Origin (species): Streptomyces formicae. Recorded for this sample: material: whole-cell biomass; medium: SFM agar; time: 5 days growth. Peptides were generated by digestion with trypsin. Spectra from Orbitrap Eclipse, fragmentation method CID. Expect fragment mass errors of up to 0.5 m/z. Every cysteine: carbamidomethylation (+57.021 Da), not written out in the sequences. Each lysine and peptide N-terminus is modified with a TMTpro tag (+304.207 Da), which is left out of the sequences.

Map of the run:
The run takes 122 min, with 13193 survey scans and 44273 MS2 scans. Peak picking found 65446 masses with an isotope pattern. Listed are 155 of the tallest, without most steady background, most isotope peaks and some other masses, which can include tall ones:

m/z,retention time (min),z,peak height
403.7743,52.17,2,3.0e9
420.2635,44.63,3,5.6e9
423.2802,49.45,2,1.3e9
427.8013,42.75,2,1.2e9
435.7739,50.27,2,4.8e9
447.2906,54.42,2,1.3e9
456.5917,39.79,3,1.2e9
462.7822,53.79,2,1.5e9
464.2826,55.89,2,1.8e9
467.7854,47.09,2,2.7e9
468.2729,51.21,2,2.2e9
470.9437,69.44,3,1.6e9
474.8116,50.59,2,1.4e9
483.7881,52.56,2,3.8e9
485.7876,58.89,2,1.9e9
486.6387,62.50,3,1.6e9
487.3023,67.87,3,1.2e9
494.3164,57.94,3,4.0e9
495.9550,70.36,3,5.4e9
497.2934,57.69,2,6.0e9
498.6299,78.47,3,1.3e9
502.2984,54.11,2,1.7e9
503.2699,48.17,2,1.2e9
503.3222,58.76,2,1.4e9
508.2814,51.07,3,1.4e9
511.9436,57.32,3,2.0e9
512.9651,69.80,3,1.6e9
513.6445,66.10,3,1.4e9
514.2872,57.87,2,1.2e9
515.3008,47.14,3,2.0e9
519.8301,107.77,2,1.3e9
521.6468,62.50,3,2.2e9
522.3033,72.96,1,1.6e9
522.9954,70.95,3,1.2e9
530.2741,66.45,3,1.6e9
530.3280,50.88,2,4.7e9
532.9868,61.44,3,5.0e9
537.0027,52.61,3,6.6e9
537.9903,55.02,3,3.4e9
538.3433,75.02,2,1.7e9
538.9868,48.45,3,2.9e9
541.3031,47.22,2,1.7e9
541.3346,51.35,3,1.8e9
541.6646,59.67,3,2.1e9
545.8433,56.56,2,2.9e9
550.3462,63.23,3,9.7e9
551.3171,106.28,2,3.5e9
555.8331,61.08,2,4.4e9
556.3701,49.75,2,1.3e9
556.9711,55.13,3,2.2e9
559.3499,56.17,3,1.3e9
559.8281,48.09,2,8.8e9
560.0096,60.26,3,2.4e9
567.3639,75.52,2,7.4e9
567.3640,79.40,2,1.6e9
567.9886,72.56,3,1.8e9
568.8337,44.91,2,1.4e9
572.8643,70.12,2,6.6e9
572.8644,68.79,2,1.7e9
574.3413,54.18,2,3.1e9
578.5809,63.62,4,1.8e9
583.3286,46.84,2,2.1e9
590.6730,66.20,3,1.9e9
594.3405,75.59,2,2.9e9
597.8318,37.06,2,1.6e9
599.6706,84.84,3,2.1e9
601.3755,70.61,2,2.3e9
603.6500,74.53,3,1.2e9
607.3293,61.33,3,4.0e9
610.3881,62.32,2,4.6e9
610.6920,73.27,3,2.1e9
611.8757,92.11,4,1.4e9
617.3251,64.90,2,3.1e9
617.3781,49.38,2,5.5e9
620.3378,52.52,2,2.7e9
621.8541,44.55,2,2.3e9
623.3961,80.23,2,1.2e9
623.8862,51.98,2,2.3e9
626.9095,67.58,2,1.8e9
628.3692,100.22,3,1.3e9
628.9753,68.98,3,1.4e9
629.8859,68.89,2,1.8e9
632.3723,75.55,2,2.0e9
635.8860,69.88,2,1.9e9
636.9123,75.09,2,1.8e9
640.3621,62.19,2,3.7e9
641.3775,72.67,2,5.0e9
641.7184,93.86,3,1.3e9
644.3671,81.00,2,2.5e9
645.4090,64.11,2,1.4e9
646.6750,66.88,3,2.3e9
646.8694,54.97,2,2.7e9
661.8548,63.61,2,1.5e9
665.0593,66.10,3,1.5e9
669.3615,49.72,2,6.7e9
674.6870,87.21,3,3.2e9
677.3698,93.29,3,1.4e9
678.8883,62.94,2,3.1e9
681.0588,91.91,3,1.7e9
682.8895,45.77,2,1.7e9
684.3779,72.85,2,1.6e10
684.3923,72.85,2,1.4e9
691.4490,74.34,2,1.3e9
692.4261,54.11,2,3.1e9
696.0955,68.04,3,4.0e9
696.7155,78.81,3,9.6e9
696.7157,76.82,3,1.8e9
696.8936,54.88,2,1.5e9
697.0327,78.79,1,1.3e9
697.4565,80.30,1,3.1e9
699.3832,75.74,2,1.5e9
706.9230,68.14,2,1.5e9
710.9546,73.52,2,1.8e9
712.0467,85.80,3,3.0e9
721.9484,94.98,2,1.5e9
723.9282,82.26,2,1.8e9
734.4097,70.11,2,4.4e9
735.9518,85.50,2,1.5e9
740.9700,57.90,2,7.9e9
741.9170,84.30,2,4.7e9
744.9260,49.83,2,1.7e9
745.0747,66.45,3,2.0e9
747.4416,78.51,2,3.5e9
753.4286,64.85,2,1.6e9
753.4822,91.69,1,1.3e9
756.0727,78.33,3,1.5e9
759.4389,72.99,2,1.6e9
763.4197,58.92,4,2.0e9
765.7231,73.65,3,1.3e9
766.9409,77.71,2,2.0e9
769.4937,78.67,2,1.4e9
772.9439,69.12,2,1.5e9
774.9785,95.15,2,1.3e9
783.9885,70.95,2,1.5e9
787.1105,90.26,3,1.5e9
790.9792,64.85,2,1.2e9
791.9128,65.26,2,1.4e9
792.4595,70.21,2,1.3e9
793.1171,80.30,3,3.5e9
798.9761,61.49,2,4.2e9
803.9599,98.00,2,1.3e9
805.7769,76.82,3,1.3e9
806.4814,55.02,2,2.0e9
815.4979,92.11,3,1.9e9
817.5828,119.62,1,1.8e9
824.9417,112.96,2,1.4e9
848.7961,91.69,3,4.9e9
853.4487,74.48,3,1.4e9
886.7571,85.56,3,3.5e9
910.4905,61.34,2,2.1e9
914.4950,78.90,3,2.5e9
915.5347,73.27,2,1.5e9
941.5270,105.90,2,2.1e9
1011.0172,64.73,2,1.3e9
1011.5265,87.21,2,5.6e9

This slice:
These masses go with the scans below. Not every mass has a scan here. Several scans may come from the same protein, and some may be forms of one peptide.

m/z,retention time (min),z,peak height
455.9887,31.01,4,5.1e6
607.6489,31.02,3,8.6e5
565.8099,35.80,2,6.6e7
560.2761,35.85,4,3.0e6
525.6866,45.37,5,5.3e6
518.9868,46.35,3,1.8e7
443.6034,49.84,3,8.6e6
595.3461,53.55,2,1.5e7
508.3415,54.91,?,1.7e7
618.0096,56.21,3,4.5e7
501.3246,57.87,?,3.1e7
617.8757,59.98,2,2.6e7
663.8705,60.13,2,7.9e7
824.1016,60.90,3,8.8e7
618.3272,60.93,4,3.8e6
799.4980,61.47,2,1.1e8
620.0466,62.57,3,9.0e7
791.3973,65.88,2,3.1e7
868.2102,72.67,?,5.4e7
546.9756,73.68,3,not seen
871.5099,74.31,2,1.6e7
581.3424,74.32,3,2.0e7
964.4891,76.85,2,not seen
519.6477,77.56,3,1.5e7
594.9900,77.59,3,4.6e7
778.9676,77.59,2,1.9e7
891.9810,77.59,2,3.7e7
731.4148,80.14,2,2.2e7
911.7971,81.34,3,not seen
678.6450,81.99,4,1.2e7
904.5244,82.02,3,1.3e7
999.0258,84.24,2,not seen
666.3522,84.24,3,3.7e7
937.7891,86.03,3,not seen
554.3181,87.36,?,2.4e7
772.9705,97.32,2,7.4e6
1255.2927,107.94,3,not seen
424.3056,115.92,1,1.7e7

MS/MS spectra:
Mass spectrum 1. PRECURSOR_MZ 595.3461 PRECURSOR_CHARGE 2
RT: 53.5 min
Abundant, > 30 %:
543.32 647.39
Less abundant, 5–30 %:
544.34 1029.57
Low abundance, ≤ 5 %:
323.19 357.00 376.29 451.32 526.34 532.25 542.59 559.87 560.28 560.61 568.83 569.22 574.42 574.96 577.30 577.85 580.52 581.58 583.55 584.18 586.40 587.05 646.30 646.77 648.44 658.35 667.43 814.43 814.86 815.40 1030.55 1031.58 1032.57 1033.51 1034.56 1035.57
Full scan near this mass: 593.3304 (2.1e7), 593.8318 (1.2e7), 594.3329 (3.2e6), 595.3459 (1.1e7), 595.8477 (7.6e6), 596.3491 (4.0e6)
What each peak is:
- 543.32: y5
- 814.43: y8
- 376.29: b1
- 647.39: b4
- 586.40: p-H2O++
- 544.34: y5 M+1
- 648.44: b4 M+1
Hits:
1. AGVDPASLR - high

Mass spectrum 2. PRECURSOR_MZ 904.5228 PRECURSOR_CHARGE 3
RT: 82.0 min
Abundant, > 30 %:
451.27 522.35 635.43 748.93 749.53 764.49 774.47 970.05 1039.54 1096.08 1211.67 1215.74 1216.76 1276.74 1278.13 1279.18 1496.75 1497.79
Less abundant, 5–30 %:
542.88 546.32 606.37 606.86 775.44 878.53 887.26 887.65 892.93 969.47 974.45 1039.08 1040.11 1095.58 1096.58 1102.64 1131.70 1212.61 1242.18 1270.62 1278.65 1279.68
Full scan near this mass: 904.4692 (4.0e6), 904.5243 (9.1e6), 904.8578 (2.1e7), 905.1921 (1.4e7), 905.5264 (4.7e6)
What each peak is:
- 451.27: y1
- 522.35: y2
- 635.43: y3
- 764.49: y4
- 1211.67: y8
- 606.37: y8++
- 1496.75: y11
- 748.93: y11++
- 970.05: y16++
- 546.32: b2
- 774.47: b4
- 887.65: b5
- 1102.64: b8
- 1215.74: b9
- 974.45: b16++
- 1039.54: b17++
- 1096.08: b18++
- 1096.58: y7-H2O
- 775.44: b4 M+1
- 1212.61: y8 M+1
Hits:
1. QILDIGTGLPTSPNVHEIAK - very high

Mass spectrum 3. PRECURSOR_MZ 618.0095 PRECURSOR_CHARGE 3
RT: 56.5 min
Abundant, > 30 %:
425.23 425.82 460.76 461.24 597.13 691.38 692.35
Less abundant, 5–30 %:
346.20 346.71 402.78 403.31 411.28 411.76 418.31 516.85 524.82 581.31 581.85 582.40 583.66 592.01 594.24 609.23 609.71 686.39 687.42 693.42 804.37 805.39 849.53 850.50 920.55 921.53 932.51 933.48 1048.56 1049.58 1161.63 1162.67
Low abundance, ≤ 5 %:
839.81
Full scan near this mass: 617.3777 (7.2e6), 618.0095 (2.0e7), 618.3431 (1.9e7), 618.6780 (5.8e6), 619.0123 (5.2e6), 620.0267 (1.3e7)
What each peak is:
- 594.24: y5
- 691.38: y6
- 346.20: y6++
- 402.78: y7++
- 932.51: y8
- 583.66: y10++
- 418.31: b1
- 686.39: b4
- 849.53: b5
- 425.23: b5++
- 920.55: b6
- 460.76: b6++
- 1048.56: b7
- 524.82: b7++
- 1161.63: b8
- 581.31: b8++
- 804.37: y7 or b12++
- 687.42: b4 M+1
- 850.50: b5 M+1
- 921.53: b6 M+1
- 1049.58: b7 M+1
Hits:
1. IGPNYAQLPPNHAR - very high

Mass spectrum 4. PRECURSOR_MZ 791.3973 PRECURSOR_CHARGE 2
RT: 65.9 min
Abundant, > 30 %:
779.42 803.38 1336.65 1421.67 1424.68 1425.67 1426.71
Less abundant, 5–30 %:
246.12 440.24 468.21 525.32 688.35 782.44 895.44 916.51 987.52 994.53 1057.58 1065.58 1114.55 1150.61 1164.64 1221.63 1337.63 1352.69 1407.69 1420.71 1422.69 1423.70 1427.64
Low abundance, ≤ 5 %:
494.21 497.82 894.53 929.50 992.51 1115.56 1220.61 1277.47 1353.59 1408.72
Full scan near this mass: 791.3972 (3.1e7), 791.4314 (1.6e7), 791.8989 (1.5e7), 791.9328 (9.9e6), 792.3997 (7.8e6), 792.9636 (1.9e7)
What each peak is:
- 246.12: y2
- 779.42: y7
- 894.53: y8
- 1057.58: y9
- 1114.55: y10
- 468.21: b1
- 525.32: b2
- 688.35: b3
- 803.38: b4
- 916.51: b5
- 987.52: b6
- 1150.61: b7
- 1221.63: b8
- 1336.65: b9
- 1407.69: b10
- 440.24: a1
- 782.44: p-H2O++
- 1115.56: y10 M+1
- 1337.63: b9 M+1
- 1408.72: b10 M+1
Hits:
1. YGYDLAYADAR - very high

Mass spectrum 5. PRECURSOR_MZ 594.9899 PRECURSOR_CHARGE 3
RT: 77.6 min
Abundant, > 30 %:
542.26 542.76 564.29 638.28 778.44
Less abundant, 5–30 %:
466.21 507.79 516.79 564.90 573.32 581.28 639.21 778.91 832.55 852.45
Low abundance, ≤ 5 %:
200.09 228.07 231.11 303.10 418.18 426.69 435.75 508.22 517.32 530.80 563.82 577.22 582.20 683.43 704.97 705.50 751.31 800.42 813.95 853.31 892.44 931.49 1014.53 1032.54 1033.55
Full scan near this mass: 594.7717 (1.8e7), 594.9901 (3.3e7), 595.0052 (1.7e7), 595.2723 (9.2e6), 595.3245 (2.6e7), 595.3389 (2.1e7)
What each peak is:
- 303.10: y2
- 581.28: y4
- 638.28: y5
- 751.31: y6
- 852.45: y7
- 426.69: y7++
- 832.55: b5
- 931.49: b6
- 466.21: b6++
- 1032.54: b7
- 516.79: b7++
- 573.32: b8++
- 1014.53: b7-H2O
- 507.79: b7-H2O++
- 564.29: b8-H2O++
- 582.20: y4 M+1
- 639.21: y5 M+1
- 853.31: y7 M+1
- 1033.55: b7 M+1
Hits:
1. LIADDVTLGYDQR - very high

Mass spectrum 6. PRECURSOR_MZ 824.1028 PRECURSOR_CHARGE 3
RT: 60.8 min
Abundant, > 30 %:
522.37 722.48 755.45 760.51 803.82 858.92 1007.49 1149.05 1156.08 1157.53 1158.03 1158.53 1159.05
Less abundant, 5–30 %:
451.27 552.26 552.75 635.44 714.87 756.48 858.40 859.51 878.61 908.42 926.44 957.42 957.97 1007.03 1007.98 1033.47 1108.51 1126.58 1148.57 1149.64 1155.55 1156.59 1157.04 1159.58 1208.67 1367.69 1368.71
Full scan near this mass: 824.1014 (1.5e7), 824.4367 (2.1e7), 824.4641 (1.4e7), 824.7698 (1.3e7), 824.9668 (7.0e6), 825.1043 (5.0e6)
What each peak is:
- 755.45: y7
- 1367.69: y13
- 1033.47: y19++
- 552.75: b7++
- 714.87: b10++
- 858.92: b13++
- 908.42: b14++
- 957.97: b15++
- 1007.49: b16++
- 1149.05: b19++
- 756.48: y7 M+1
Hits:
1. TYYASGRPVETADVVVPADR - very high

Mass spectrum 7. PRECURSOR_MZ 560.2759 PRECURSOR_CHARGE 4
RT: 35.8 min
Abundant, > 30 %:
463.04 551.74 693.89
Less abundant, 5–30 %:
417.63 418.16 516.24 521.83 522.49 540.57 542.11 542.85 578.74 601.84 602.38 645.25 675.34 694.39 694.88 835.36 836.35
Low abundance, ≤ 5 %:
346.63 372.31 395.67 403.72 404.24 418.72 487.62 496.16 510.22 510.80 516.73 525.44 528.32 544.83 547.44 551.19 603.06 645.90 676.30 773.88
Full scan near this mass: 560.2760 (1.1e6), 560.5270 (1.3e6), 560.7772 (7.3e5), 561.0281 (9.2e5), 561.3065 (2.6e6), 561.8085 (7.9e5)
What each peak is: none
Hits: no reliable match

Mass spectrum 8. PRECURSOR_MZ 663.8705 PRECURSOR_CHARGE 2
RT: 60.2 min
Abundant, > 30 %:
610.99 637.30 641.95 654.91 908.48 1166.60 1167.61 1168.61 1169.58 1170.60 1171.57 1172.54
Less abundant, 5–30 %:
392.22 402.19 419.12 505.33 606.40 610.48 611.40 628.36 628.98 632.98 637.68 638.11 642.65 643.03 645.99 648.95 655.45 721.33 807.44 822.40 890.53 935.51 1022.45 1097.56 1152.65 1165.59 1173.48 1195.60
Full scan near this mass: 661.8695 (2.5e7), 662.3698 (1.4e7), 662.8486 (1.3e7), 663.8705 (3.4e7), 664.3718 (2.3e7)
What each peak is:
- 419.12: y3
- 721.33: y7
- 822.40: y8
- 935.51: y9
- 392.22: b1
- 505.33: b2
- 606.40: b3
- 807.44: b6
- 908.48: b7
- 1152.65: b9
- 402.19: y3-NH3
- 890.53: b7-H2O
- 654.91: p-H2O++
Hits:
1. SLTGGSTPFR - very high

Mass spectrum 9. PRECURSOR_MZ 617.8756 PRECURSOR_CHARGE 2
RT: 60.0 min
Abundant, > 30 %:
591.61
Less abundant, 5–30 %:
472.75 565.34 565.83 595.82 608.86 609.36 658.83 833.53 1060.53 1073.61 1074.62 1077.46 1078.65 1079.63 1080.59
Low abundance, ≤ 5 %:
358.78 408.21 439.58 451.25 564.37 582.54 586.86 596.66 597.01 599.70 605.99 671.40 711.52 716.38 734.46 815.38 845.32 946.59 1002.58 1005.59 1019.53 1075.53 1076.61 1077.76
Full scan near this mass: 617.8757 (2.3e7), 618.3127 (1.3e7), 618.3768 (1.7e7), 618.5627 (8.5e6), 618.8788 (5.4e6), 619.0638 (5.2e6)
What each peak is:
- 734.46: b5
- 833.53: b6
- 946.59: b7
- 1060.53: b8
- 716.38: b5-H2O
- 815.38: b6-H2O
- 608.86: p-H2O++
Hits:
1. GGTLTVLNR - high

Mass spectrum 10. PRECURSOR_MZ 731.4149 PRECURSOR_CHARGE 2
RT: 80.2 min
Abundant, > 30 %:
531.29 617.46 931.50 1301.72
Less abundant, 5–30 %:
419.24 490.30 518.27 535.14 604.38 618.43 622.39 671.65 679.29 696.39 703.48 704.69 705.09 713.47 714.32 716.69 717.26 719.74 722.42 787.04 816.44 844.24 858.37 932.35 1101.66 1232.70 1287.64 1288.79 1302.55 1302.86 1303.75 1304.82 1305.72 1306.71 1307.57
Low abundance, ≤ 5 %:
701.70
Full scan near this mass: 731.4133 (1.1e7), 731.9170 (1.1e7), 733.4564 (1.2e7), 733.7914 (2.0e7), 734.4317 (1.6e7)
What each peak is:
- 531.29: y5
- 858.37: y8
- 604.38: b3
- 717.26: b4
- 816.44: b5
- 931.50: b6
- 1101.66: b8
- 1287.64: b10
- 722.42: p-H2O++
- 932.35: b6 M+1
- 1288.79: b10 M+1
Hits:
1. GLELVDGLADR - high
2. AVEVIDAEVGR - very low
Another sequence also explains some of the peaks.

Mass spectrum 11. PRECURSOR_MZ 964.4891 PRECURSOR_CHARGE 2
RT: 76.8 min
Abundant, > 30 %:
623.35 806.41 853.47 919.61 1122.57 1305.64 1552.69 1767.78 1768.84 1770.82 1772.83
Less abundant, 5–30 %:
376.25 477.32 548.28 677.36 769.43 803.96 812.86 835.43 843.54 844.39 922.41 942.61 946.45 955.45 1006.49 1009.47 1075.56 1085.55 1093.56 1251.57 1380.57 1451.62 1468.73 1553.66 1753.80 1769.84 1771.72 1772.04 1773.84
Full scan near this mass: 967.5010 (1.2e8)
What each peak is:
- 623.35: y4
- 835.43: y6
- 922.41: y7
- 1009.47: y8
- 1122.57: y9
- 1251.57: y10
- 1380.57: y11
- 1451.62: y12
- 1552.69: y13
- 376.25: b1
- 477.32: b2
- 548.28: b3
- 677.36: b4
- 806.41: b5
- 919.61: b6
- 1006.49: b7
- 1093.56: b8
- 1305.64: b10
- 1468.73: b11
- 1753.80: b13
- 1075.56: b8-H2O
- 955.45: p-H2O++
- 1553.66: y13 M+1
Hits:
1. ATAEELSSPDYWVR - very high

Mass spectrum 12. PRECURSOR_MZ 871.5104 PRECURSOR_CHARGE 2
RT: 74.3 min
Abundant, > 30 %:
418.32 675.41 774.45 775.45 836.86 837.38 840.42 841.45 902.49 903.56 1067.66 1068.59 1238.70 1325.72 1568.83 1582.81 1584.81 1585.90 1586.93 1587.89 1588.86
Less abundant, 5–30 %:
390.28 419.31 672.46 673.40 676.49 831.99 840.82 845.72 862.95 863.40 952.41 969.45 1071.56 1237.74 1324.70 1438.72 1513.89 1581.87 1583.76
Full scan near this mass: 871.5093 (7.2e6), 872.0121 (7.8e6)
What each peak is:
- 672.46: y6
- 840.42: y8
- 1067.66: y10
- 1237.74: y12
- 1324.70: y13
- 418.32: b1
- 675.41: b4
- 774.45: b5
- 902.49: b6
- 390.28: a1
- 863.40: p-NH3++
- 676.49: b4 M+1
- 775.45: b5 M+1
Hits:
1. LSGIVQPAPLTADR - high

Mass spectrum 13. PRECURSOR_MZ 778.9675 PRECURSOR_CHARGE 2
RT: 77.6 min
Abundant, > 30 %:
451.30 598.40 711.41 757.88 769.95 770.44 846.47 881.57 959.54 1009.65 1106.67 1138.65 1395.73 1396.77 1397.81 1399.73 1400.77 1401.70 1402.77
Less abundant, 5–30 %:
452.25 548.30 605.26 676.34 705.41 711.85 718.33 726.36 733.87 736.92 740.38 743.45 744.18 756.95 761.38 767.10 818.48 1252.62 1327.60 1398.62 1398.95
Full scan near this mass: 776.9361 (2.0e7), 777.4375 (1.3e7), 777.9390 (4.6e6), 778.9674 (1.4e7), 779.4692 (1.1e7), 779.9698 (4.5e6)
What each peak is:
- 451.30: y1
- 598.40: y2
- 711.41: y3
- 881.57: y5
- 1009.65: y7
- 1138.65: y8
- 548.30: b2
- 605.26: b3
- 676.34: b4
- 846.47: b6
- 959.54: b7
- 1106.67: b8
- 705.41: a5
- 818.48: a6
- 770.44: p-H2O++
- 452.25: y1 M+1
Hits:
1. NEGAGLLFK - very high

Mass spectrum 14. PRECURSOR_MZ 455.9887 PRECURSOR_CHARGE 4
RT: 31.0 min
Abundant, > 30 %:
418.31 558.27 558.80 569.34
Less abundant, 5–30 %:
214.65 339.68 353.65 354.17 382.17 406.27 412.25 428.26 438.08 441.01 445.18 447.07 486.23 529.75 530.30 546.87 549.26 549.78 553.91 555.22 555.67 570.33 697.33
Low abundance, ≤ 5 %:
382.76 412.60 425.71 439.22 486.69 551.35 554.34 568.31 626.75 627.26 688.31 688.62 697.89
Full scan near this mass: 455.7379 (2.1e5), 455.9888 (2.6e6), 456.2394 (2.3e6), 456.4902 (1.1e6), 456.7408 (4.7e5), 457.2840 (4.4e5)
What each peak is:
- 428.26: y3
- 214.65: y3++
- 486.23: y9++
- 529.75: y10++
- 558.27: y11++
- 626.75: y12++
- 418.31: y12+++
- 406.27: b1
- 569.34: b2
- 382.17: b4++
- 546.87: b8++
- 697.33: b11++
- 549.26: y11-H2O++
- 551.35: b2-H2O
- 353.65: b3++ or y10+++
- 570.33: b2 M+1
Hits:
1. TYHGSGANVSDRPR - very high

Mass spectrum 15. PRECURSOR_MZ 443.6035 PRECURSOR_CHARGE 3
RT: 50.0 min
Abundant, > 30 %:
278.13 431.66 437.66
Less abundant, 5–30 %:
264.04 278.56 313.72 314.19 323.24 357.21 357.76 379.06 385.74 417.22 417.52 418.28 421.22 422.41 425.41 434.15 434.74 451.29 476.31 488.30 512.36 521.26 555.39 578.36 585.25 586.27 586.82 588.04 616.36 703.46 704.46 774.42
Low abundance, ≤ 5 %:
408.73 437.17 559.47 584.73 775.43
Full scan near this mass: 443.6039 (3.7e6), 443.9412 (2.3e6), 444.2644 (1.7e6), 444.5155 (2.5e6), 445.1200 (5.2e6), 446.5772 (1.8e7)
What each peak is:
- 488.30: y4
- 559.47: y5
- 616.36: y6
- 703.46: y7
- 774.42: y8
- 418.28: b1
- 555.39: b2
- 278.13: b2++
- 313.72: b3++
- 357.21: b4++
- 385.74: b5++
- 421.22: b6++
- 521.26: b8++
- 512.36: b8-H2O++
- 437.66: p-H2O+++
- 704.46: y7 M+1
- 775.43: y8 M+1
Hits:
1. LHASGATVLR - very high

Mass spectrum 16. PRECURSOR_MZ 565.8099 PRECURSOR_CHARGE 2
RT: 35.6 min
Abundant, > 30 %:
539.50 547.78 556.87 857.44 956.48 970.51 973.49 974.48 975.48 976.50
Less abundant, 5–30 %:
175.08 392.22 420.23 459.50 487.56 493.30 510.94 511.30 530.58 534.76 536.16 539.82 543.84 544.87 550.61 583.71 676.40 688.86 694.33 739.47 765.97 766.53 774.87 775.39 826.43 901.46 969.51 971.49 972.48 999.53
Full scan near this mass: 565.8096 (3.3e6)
What each peak is:
- 175.08: y1
- 739.47: y7
- 392.22: b1
- 536.16: b3
- 694.33: b5
- 857.44: b6
- 956.48: b7
- 420.23: y3-NH3
- 676.40: b5-H2O
- 556.87: p-H2O++
Hits:
1. SGSGTYVR - high

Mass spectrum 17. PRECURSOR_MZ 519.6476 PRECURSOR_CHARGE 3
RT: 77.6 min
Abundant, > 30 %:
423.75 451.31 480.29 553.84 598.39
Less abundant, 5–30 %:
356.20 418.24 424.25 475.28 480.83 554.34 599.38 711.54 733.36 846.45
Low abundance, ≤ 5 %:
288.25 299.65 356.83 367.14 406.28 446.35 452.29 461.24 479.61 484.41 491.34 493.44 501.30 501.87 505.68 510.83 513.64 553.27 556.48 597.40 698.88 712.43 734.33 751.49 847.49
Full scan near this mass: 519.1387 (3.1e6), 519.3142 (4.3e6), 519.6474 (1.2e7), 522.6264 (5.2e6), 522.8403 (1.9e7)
The same neutral mass as scan 13, at another charge and at about the same time. The peaks in common include scan 13's b6, y1, y2 and y3.
What each peak is:
- 451.31: y1
- 598.39: y2
- 299.65: y2++
- 711.54: y3
- 356.20: y3++
- 733.36: b5
- 846.45: b6
- 423.75: b6++
- 480.29: b7++
- 553.84: b8++
- 452.29: y1 M+1
- 599.38: y2 M+1
- 712.43: y3 M+1
- 734.33: b5 M+1
- 847.49: b6 M+1
Hits:
1. NEGAGLLFK - very high

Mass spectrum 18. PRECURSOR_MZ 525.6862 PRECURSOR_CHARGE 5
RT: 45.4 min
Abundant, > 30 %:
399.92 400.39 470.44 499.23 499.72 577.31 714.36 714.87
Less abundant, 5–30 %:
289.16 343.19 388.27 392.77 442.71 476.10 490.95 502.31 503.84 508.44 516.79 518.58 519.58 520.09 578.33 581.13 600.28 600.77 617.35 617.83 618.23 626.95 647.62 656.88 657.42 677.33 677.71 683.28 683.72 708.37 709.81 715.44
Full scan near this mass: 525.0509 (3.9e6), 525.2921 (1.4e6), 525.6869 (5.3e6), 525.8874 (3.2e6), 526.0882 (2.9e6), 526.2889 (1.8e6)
What each peak is:
- 343.19: y3
- 442.71: b6++
- 600.28: b9++
- 714.36: b11++
- 502.31: b2-H2O
- 617.35: b4-NH3
- 577.31: y5 or b3
- 656.88: y9++ or b10++
Hits:
1. SQGGLHAEDIDTSKPHPAR - high

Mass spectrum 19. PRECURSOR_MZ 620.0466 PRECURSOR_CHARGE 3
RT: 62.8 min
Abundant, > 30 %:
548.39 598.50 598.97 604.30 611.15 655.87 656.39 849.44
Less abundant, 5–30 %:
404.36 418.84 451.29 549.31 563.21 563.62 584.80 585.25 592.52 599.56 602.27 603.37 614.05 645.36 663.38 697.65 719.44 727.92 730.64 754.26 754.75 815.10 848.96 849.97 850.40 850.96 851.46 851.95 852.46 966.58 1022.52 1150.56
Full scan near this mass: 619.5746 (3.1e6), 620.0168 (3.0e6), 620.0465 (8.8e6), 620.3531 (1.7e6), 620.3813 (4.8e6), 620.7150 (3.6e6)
What each peak is:
- 451.29: y1
- 548.39: y2
- 663.38: y3
- 1022.52: y6
- 727.92: y7++
- 404.36: b1
- 418.84: b2++
- 598.50: b5++
- 655.87: b6++
- 645.36: y3-H2O
- 614.05: p-H2O+++
- 549.31: y2 M+1
Hits:
1. VKPFDDPK - very high

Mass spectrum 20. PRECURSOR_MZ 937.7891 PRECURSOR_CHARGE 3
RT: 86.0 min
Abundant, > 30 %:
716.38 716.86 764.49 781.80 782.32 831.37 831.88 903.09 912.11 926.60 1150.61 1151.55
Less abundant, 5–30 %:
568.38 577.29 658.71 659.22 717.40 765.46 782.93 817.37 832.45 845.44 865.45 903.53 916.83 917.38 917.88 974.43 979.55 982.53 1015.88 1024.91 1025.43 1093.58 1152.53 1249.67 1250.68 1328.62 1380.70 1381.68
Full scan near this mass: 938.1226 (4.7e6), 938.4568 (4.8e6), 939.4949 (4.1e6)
What each peak is:
- 568.38: y4
- 764.49: y6
- 865.45: y7
- 979.55: y8
- 1093.58: y9
- 1150.61: y10
- 1249.67: y11
- 1380.70: y12
- 716.38: b3
- 845.44: b4
- 982.53: b5
- 577.29: b7++
- 782.32: b10++
- 831.88: b11++
- 917.38: b13++
- 974.43: b14++
- 1024.91: b15++
- 765.46: y6 M+1
- 1151.55: y10 M+1
- 1250.68: y11 M+1
Hits:
1. FYTEHGNYDMVGNNTPVFFVR - very high

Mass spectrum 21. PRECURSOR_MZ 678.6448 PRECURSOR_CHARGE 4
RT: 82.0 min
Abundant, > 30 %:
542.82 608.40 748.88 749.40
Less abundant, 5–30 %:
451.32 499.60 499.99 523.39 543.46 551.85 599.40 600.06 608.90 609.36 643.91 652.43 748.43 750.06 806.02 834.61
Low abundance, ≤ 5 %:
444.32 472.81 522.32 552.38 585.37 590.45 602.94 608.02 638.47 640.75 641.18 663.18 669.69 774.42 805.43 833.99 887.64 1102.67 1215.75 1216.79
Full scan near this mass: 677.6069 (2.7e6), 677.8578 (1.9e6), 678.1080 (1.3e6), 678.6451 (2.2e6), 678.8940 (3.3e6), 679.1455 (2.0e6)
Same neutral mass as scan 2, in a different charge state and at about the same time. Recurring here: scan 2's b4, b5, b8, b9, y1, y2 and y11++.
What each peak is:
- 451.32: y1
- 522.32: y2
- 748.88: y11++
- 499.99: y11+++
- 805.43: y12++
- 833.99: y13++
- 774.42: b4
- 887.64: b5
- 1102.67: b8
- 551.85: b8++
- 1215.75: b9
- 608.40: b9++
- 1216.79: b9 M+1
Hits:
1. QILDIGTGLPTSPNVHEIAK - high

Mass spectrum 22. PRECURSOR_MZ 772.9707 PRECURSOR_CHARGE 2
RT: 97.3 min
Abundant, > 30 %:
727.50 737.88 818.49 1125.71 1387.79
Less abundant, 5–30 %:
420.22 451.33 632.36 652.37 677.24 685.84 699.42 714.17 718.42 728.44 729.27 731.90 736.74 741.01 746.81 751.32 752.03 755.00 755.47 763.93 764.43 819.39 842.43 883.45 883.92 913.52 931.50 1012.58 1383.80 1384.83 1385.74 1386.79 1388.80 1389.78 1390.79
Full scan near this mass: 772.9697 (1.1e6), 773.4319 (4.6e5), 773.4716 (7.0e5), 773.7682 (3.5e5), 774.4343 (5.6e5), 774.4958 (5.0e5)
What each peak is:
- 727.50: y7
- 842.43: y8
- 913.52: y9
- 1012.58: y10
- 1125.71: y11
- 420.22: b1
- 632.36: b3
- 818.49: b5
- 931.50: b6
- 763.93: p-H2O++
- 728.44: y7 M+1
- 819.39: b5 M+1
Hits:
1. DLVADLGIGLVR - very high

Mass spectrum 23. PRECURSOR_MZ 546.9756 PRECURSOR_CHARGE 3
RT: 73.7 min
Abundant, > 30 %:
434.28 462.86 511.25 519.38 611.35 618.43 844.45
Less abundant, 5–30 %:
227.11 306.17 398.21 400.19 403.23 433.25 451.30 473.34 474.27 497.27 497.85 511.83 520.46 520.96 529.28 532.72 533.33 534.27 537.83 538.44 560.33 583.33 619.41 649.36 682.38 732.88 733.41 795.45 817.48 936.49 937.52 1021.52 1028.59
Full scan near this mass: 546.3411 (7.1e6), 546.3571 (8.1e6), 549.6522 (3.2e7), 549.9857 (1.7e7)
What each peak is:
- 403.23: y3
- 474.27: y4
- 611.35: y5
- 306.17: y5++
- 682.38: y6
- 795.45: y7
- 398.21: y7++
- 462.86: y8++
- 1021.52: y9
- 511.25: y9++
- 434.28: b1
- 618.43: b3
- 844.45: b5
- 1028.59: b7
- 583.33: b8++
- 732.88: b11++
- 537.83: y10-H2O++
- 529.28: b2-H2O
- 519.38: a2
- 619.41: b3 M+1
Hits:
1. ELAPELAHALDR - very high

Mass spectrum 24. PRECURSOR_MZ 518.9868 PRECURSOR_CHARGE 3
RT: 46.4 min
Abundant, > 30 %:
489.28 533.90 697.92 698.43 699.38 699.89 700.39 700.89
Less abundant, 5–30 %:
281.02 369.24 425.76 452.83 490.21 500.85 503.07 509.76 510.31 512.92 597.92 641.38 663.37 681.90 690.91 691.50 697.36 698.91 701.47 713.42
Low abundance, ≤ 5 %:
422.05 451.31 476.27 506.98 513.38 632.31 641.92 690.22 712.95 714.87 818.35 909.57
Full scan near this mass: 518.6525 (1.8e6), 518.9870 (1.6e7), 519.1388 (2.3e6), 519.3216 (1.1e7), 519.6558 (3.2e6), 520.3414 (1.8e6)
What each peak is:
- 489.28: y4
- 818.35: y7
- 369.24: b1++
- 425.76: b2++
- 533.90: b4++
- 597.92: b5++
- 641.38: b6++
- 690.91: b7++
- 681.90: b7-H2O++
- 490.21: y4 M+1
Hits:
1. KLTDQSVR - very high

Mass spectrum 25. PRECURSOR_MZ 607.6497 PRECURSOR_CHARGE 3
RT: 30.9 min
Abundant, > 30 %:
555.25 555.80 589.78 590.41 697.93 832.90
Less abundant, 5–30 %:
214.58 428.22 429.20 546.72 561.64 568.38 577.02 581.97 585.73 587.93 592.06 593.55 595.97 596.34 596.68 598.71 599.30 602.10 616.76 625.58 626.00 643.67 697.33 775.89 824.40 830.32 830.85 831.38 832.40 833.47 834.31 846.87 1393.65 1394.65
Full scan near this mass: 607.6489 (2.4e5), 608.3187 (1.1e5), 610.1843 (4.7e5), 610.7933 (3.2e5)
The same neutral mass as scan 14, at another charge and at about the same time. Recurring here: that scan's b8++, b11++, y3 and y3++.
What each peak is:
- 428.22: y3
- 214.58: y3++
- 546.72: b8++
- 596.68: b9++
- 1393.65: b11
- 697.33: b11++
- 824.40: b13++
- 832.40: b5-H2O
Hits:
1. TYHGSGANVSDRPR - high

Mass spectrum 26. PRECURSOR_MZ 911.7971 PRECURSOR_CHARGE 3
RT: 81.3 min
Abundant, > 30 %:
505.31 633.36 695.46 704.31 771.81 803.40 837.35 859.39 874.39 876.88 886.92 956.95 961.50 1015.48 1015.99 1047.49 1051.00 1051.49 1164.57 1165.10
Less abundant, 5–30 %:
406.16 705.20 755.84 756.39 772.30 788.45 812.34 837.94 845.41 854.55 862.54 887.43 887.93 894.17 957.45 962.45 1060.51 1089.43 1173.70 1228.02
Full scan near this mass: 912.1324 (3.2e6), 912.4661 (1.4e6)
What each peak is:
- 406.16: y3
- 505.31: y4
- 633.36: y5
- 704.31: y6
- 803.40: y7
- 874.39: y8
- 961.50: y9
- 1060.51: y10
- 1173.70: y11
- 862.54: b5
- 1047.49: b7
- 837.35: b13++
- 886.92: b14++
- 1015.99: b17++
- 1051.00: b18++
- 845.41: b5-NH3
- 771.81: b12-H2O++
- 956.95: b16-H2O++
- 1164.57: y22++ or b20++
- 705.20: y6 M+1
- 962.45: y9 M+1
Hits:
1. TDQVNGQPEESALVSAVAQVCAR - very high

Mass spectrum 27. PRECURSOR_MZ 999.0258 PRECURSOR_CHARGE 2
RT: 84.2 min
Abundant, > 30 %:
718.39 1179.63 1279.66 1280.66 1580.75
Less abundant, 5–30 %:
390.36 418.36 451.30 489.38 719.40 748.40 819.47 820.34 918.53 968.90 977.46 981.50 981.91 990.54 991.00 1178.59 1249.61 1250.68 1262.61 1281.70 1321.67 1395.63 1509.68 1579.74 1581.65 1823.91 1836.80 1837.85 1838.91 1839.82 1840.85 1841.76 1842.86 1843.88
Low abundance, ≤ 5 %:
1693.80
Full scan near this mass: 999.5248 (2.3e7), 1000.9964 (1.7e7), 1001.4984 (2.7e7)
What each peak is:
- 748.40: y7
- 918.53: y9
- 1178.59: y11
- 1279.66: y12
- 1579.74: y15
- 418.36: b1
- 489.38: b2
- 718.39: b4
- 819.47: b5
- 1249.61: b9
- 1262.61: y12-NH3
- 390.36: a1
- 991.00: p-NH3++
- 719.40: b4 M+1
- 820.34: b5 M+1
Hits:
1. LANDTPYGLAASAWSR - high

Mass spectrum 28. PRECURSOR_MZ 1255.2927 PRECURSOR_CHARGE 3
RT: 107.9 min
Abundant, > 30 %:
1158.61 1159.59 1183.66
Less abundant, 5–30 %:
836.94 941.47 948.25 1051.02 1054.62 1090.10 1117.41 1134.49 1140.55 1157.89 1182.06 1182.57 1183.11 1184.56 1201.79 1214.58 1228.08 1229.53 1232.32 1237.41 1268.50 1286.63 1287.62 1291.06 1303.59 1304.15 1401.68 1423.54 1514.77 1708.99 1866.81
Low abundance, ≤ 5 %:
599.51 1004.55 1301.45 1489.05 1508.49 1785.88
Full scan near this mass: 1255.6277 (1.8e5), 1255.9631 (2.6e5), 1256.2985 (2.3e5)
What each peak is:
- 1158.61: y12
- 1229.53: y13
- 1286.63: y14
- 1401.68: y15
- 1514.77: y16
- 1291.06: y27++
- 941.47: b6
- 1054.62: b7
- 1183.66: b8
- 1708.99: b13
- 948.25: b15++
- 1004.55: b16++
- 1090.10: b18++
- 1182.57: b20++
- 1303.59: b23++
- 1140.55: y12-H2O
- 1159.59: y12 M+1
- 1184.56: b8 M+1
- 1287.62: y14 M+1
Hits:
1. VAGDFFLEPDEALDAINGALDGAPADTDTAGLAAR - high

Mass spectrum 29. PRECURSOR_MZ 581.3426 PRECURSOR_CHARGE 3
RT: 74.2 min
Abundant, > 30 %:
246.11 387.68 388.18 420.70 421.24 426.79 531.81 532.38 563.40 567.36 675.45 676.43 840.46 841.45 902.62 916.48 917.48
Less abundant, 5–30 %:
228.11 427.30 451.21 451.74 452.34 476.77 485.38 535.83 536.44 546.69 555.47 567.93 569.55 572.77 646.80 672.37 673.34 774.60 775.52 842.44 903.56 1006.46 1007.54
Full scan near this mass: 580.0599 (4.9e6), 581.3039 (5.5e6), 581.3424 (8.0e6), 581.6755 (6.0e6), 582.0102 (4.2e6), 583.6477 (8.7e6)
The same neutral mass as scan 12, in a different charge state and at about the same time. Shared peaks include that scan's b4, b5, b6, y6 and y8.
What each peak is:
- 672.37: y6
- 840.46: y8
- 420.70: y8++
- 675.45: b4
- 774.60: b5
- 902.62: b6
- 535.83: b8++
- 676.43: b4 M+1
- 775.52: b5 M+1
- 841.45: y8 M+1
- 903.56: b6 M+1
Hits:
1. LSGIVQPAPLTADR - high

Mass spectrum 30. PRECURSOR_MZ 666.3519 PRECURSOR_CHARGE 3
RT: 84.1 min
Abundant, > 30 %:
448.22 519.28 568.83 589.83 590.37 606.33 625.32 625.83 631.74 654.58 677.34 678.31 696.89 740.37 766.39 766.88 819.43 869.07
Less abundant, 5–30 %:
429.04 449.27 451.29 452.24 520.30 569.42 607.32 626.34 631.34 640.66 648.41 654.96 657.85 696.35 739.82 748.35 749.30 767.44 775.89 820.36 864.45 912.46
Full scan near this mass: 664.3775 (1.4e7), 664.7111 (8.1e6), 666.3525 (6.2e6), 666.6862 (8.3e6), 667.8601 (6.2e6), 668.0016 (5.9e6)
What each peak is:
- 448.22: y3
- 519.28: y4
- 606.33: y5
- 677.34: y6
- 748.35: y7
- 589.83: y11++
- 640.66: y12++
- 819.43: b5
- 568.83: b8++
- 625.83: b9++
- 696.35: b11++
- 740.37: b12++
- 775.89: b13++
- 912.46: b15++
- 631.34: y12-H2O++
- 766.39: b13-H2O++
- 607.32: y5 M+1
- 820.36: b5 M+1
Hits:
1. LANDTPYGLAASAWSR - high

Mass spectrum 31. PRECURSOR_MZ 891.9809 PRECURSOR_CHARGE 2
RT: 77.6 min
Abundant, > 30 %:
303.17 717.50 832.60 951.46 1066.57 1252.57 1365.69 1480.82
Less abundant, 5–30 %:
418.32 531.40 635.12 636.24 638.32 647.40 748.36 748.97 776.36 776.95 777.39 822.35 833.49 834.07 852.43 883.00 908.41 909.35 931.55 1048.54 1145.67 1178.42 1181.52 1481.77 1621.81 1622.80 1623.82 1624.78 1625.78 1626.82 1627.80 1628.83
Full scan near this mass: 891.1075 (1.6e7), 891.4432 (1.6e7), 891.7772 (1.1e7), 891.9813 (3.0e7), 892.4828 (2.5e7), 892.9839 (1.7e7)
The same neutral mass as scan 5, in a different charge state and at about the same time. Shared peaks include scan 5's b5, b6, y2, y5 and y7.
What each peak is:
- 303.17: y2
- 638.32: y5
- 852.43: y7
- 951.46: y8
- 1066.57: y9
- 1181.52: y10
- 1252.57: y11
- 1365.69: y12
- 531.40: b2
- 717.50: b4
- 832.60: b5
- 931.55: b6
- 1145.67: b8
- 1480.82: b11
- 1048.54: y9-H2O
- 418.32: b1 or y3
- 883.00: p-H2O++
- 833.49: b5 M+1
- 1481.77: b11 M+1
Hits:
1. LIADDVTLGYDQR - very high

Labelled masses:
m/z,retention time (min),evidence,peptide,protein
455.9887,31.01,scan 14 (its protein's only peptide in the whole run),TYHGSGANVSDRPR,Phytanoyl-CoA dioxygenase (A0A291QJJ7) (rests on one peptide)
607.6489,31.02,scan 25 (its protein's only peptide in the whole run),TYHGSGANVSDRPR,Phytanoyl-CoA dioxygenase (A0A291QJJ7) (rests on one peptide)
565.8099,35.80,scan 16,SGSGTYVR,"Transcriptional regulator, GntR family (A0A291QFB4)"
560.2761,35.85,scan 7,unassigned,-
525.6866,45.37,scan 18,SQGGLHAEDIDTSKPHPAR,SAM-dependent methyltransferase (A0A291QM27)
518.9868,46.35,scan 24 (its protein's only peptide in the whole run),KLTDQSVR,Integral membrane protein (A0A291QAA5) (rests on one peptide)
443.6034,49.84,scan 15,LHASGATVLR,Malonyl CoA-acyl carrier protein transacylase (A0A291QLM9)
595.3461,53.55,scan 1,AGVDPASLR,Malonyl CoA-acyl carrier protein transacylase (A0A291QLM9)
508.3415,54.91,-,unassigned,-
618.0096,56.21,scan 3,IGPNYAQLPPNHAR,Catalase (A0A291QEZ8)
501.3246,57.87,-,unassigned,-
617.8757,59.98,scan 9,GGTLTVLNR,Solute-binding protein family 5 domain-containing protein (A0A291QES0)
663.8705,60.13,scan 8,SLTGGSTPFR,"Transcriptional regulator, GntR family (A0A291QFB4)"
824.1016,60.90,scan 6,TYYASGRPVETADVVVPADR,"Transcriptional regulator, GntR family (A0A291QFB4)"
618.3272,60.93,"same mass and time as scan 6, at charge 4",TYYASGRPVETADVVVPADR,"Transcriptional regulator, GntR family (A0A291QFB4)"
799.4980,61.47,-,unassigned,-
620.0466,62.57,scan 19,VKPFDDPK,Solute-binding protein family 5 domain-containing protein (A0A291QES0)
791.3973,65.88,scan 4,YGYDLAYADAR,"N,N-dimethylformamidase beta subunit-like C-terminal domain-containing protein (A0A291QB33)"
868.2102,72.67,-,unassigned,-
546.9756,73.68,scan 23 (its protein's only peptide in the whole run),ELAPELAHALDR,Uncharacterized protein (A0A291Q7K6) (rests on one peptide)
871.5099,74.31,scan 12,LSGIVQPAPLTADR,"N,N-dimethylformamidase beta subunit-like C-terminal domain-containing protein (A0A291QB33)"
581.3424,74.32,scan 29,LSGIVQPAPLTADR,"N,N-dimethylformamidase beta subunit-like C-terminal domain-containing protein (A0A291QB33)"
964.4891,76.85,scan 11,ATAEELSSPDYWVR,Malonyl CoA-acyl carrier protein transacylase (A0A291QLM9)
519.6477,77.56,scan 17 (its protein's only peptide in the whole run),NEGAGLLFK,Undecaprenyl-phosphate galactosephosphotransferase (A0A291Q109) (rests on one peptide)
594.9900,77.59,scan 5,LIADDVTLGYDQR,"ABC-type Fe3+-siderophore transport system, ATPase component (A0A291Q5I8)"
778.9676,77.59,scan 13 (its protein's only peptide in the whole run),NEGAGLLFK,Undecaprenyl-phosphate galactosephosphotransferase (A0A291Q109) (rests on one peptide)
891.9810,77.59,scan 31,LIADDVTLGYDQR,"ABC-type Fe3+-siderophore transport system, ATPase component (A0A291Q5I8)"
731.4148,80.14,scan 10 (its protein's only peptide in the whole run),GLELVDGLADR,Regulatory protein (A0A291QAT2) (rests on one peptide)
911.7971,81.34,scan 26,TDQVNGQPEESALVSAVAQVCAR,Malonyl CoA-acyl carrier protein transacylase (A0A291QLM9)
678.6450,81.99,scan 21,QILDIGTGLPTSPNVHEIAK,SAM-dependent methyltransferase (A0A291QM27)
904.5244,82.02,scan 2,QILDIGTGLPTSPNVHEIAK,SAM-dependent methyltransferase (A0A291QM27)
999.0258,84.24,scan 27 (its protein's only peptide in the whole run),LANDTPYGLAASAWSR,Gamma-aminobutyraldehyde dehydrogenase (A0ABY3WG90) (rests on one peptide)
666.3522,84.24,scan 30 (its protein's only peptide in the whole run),LANDTPYGLAASAWSR,Gamma-aminobutyraldehyde dehydrogenase (A0ABY3WG90) (rests on one peptide)
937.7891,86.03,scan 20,FYTEHGNYDMVGNNTPVFFVR,Catalase (A0A291QEZ8)
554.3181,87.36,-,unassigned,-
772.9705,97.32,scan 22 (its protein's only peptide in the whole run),DLVADLGIGLVR,ABC transporter ATP-binding protein (A0A291QBC4) (rests on one peptide)
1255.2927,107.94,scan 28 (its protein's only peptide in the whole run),VAGDFFLEPDEALDAINGALDGAPADTDTAGLAAR,Lipoate-protein ligase A (A0A291QJ03) (rests on one peptide)
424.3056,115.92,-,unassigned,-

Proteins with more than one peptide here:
- Scans 1, 11, 15 and 26: 4 peptides of Malonyl CoA-acyl carrier protein transacylase (KY5_7337, A0A291QLM9). These scans cover residues 798-811, 1669-1677, 4092-4114 and 4385-4394 of its 6718 residues.
- Scans 2, 18 and 21: 2 peptides of SAM-dependent methyltransferase (KY5_7753, A0A291QM27). These scans cover residues 2-20 and 74-93 of its 265 residues.
- Scans 3 and 20: 2 peptides of Catalase (KY5_5164c, A0A291QEZ8). These scans cover residues 112-132 and 342-355 of its 480 residues.
- Scans 4, 12 and 29: 2 peptides of N,N-dimethylformamidase beta subunit-like C-terminal domain-containing protein (KY5_3903c, A0A291QB33). These scans cover residues 127-140 and 263-273 of its 492 residues.
- Scans 6, 8 and 16: 3 peptides of Transcriptional regulator, GntR family (KY5_5188, A0A291QFB4). These scans cover residues 65-72, 87-96 and 222-241 of its 251 residues.
- Scans 9 and 19: 2 peptides of Solute-binding protein family 5 domain-containing protein (KY5_5282, A0A291QES0). These scans cover residues 46-54 and 329-336 of its 572 residues.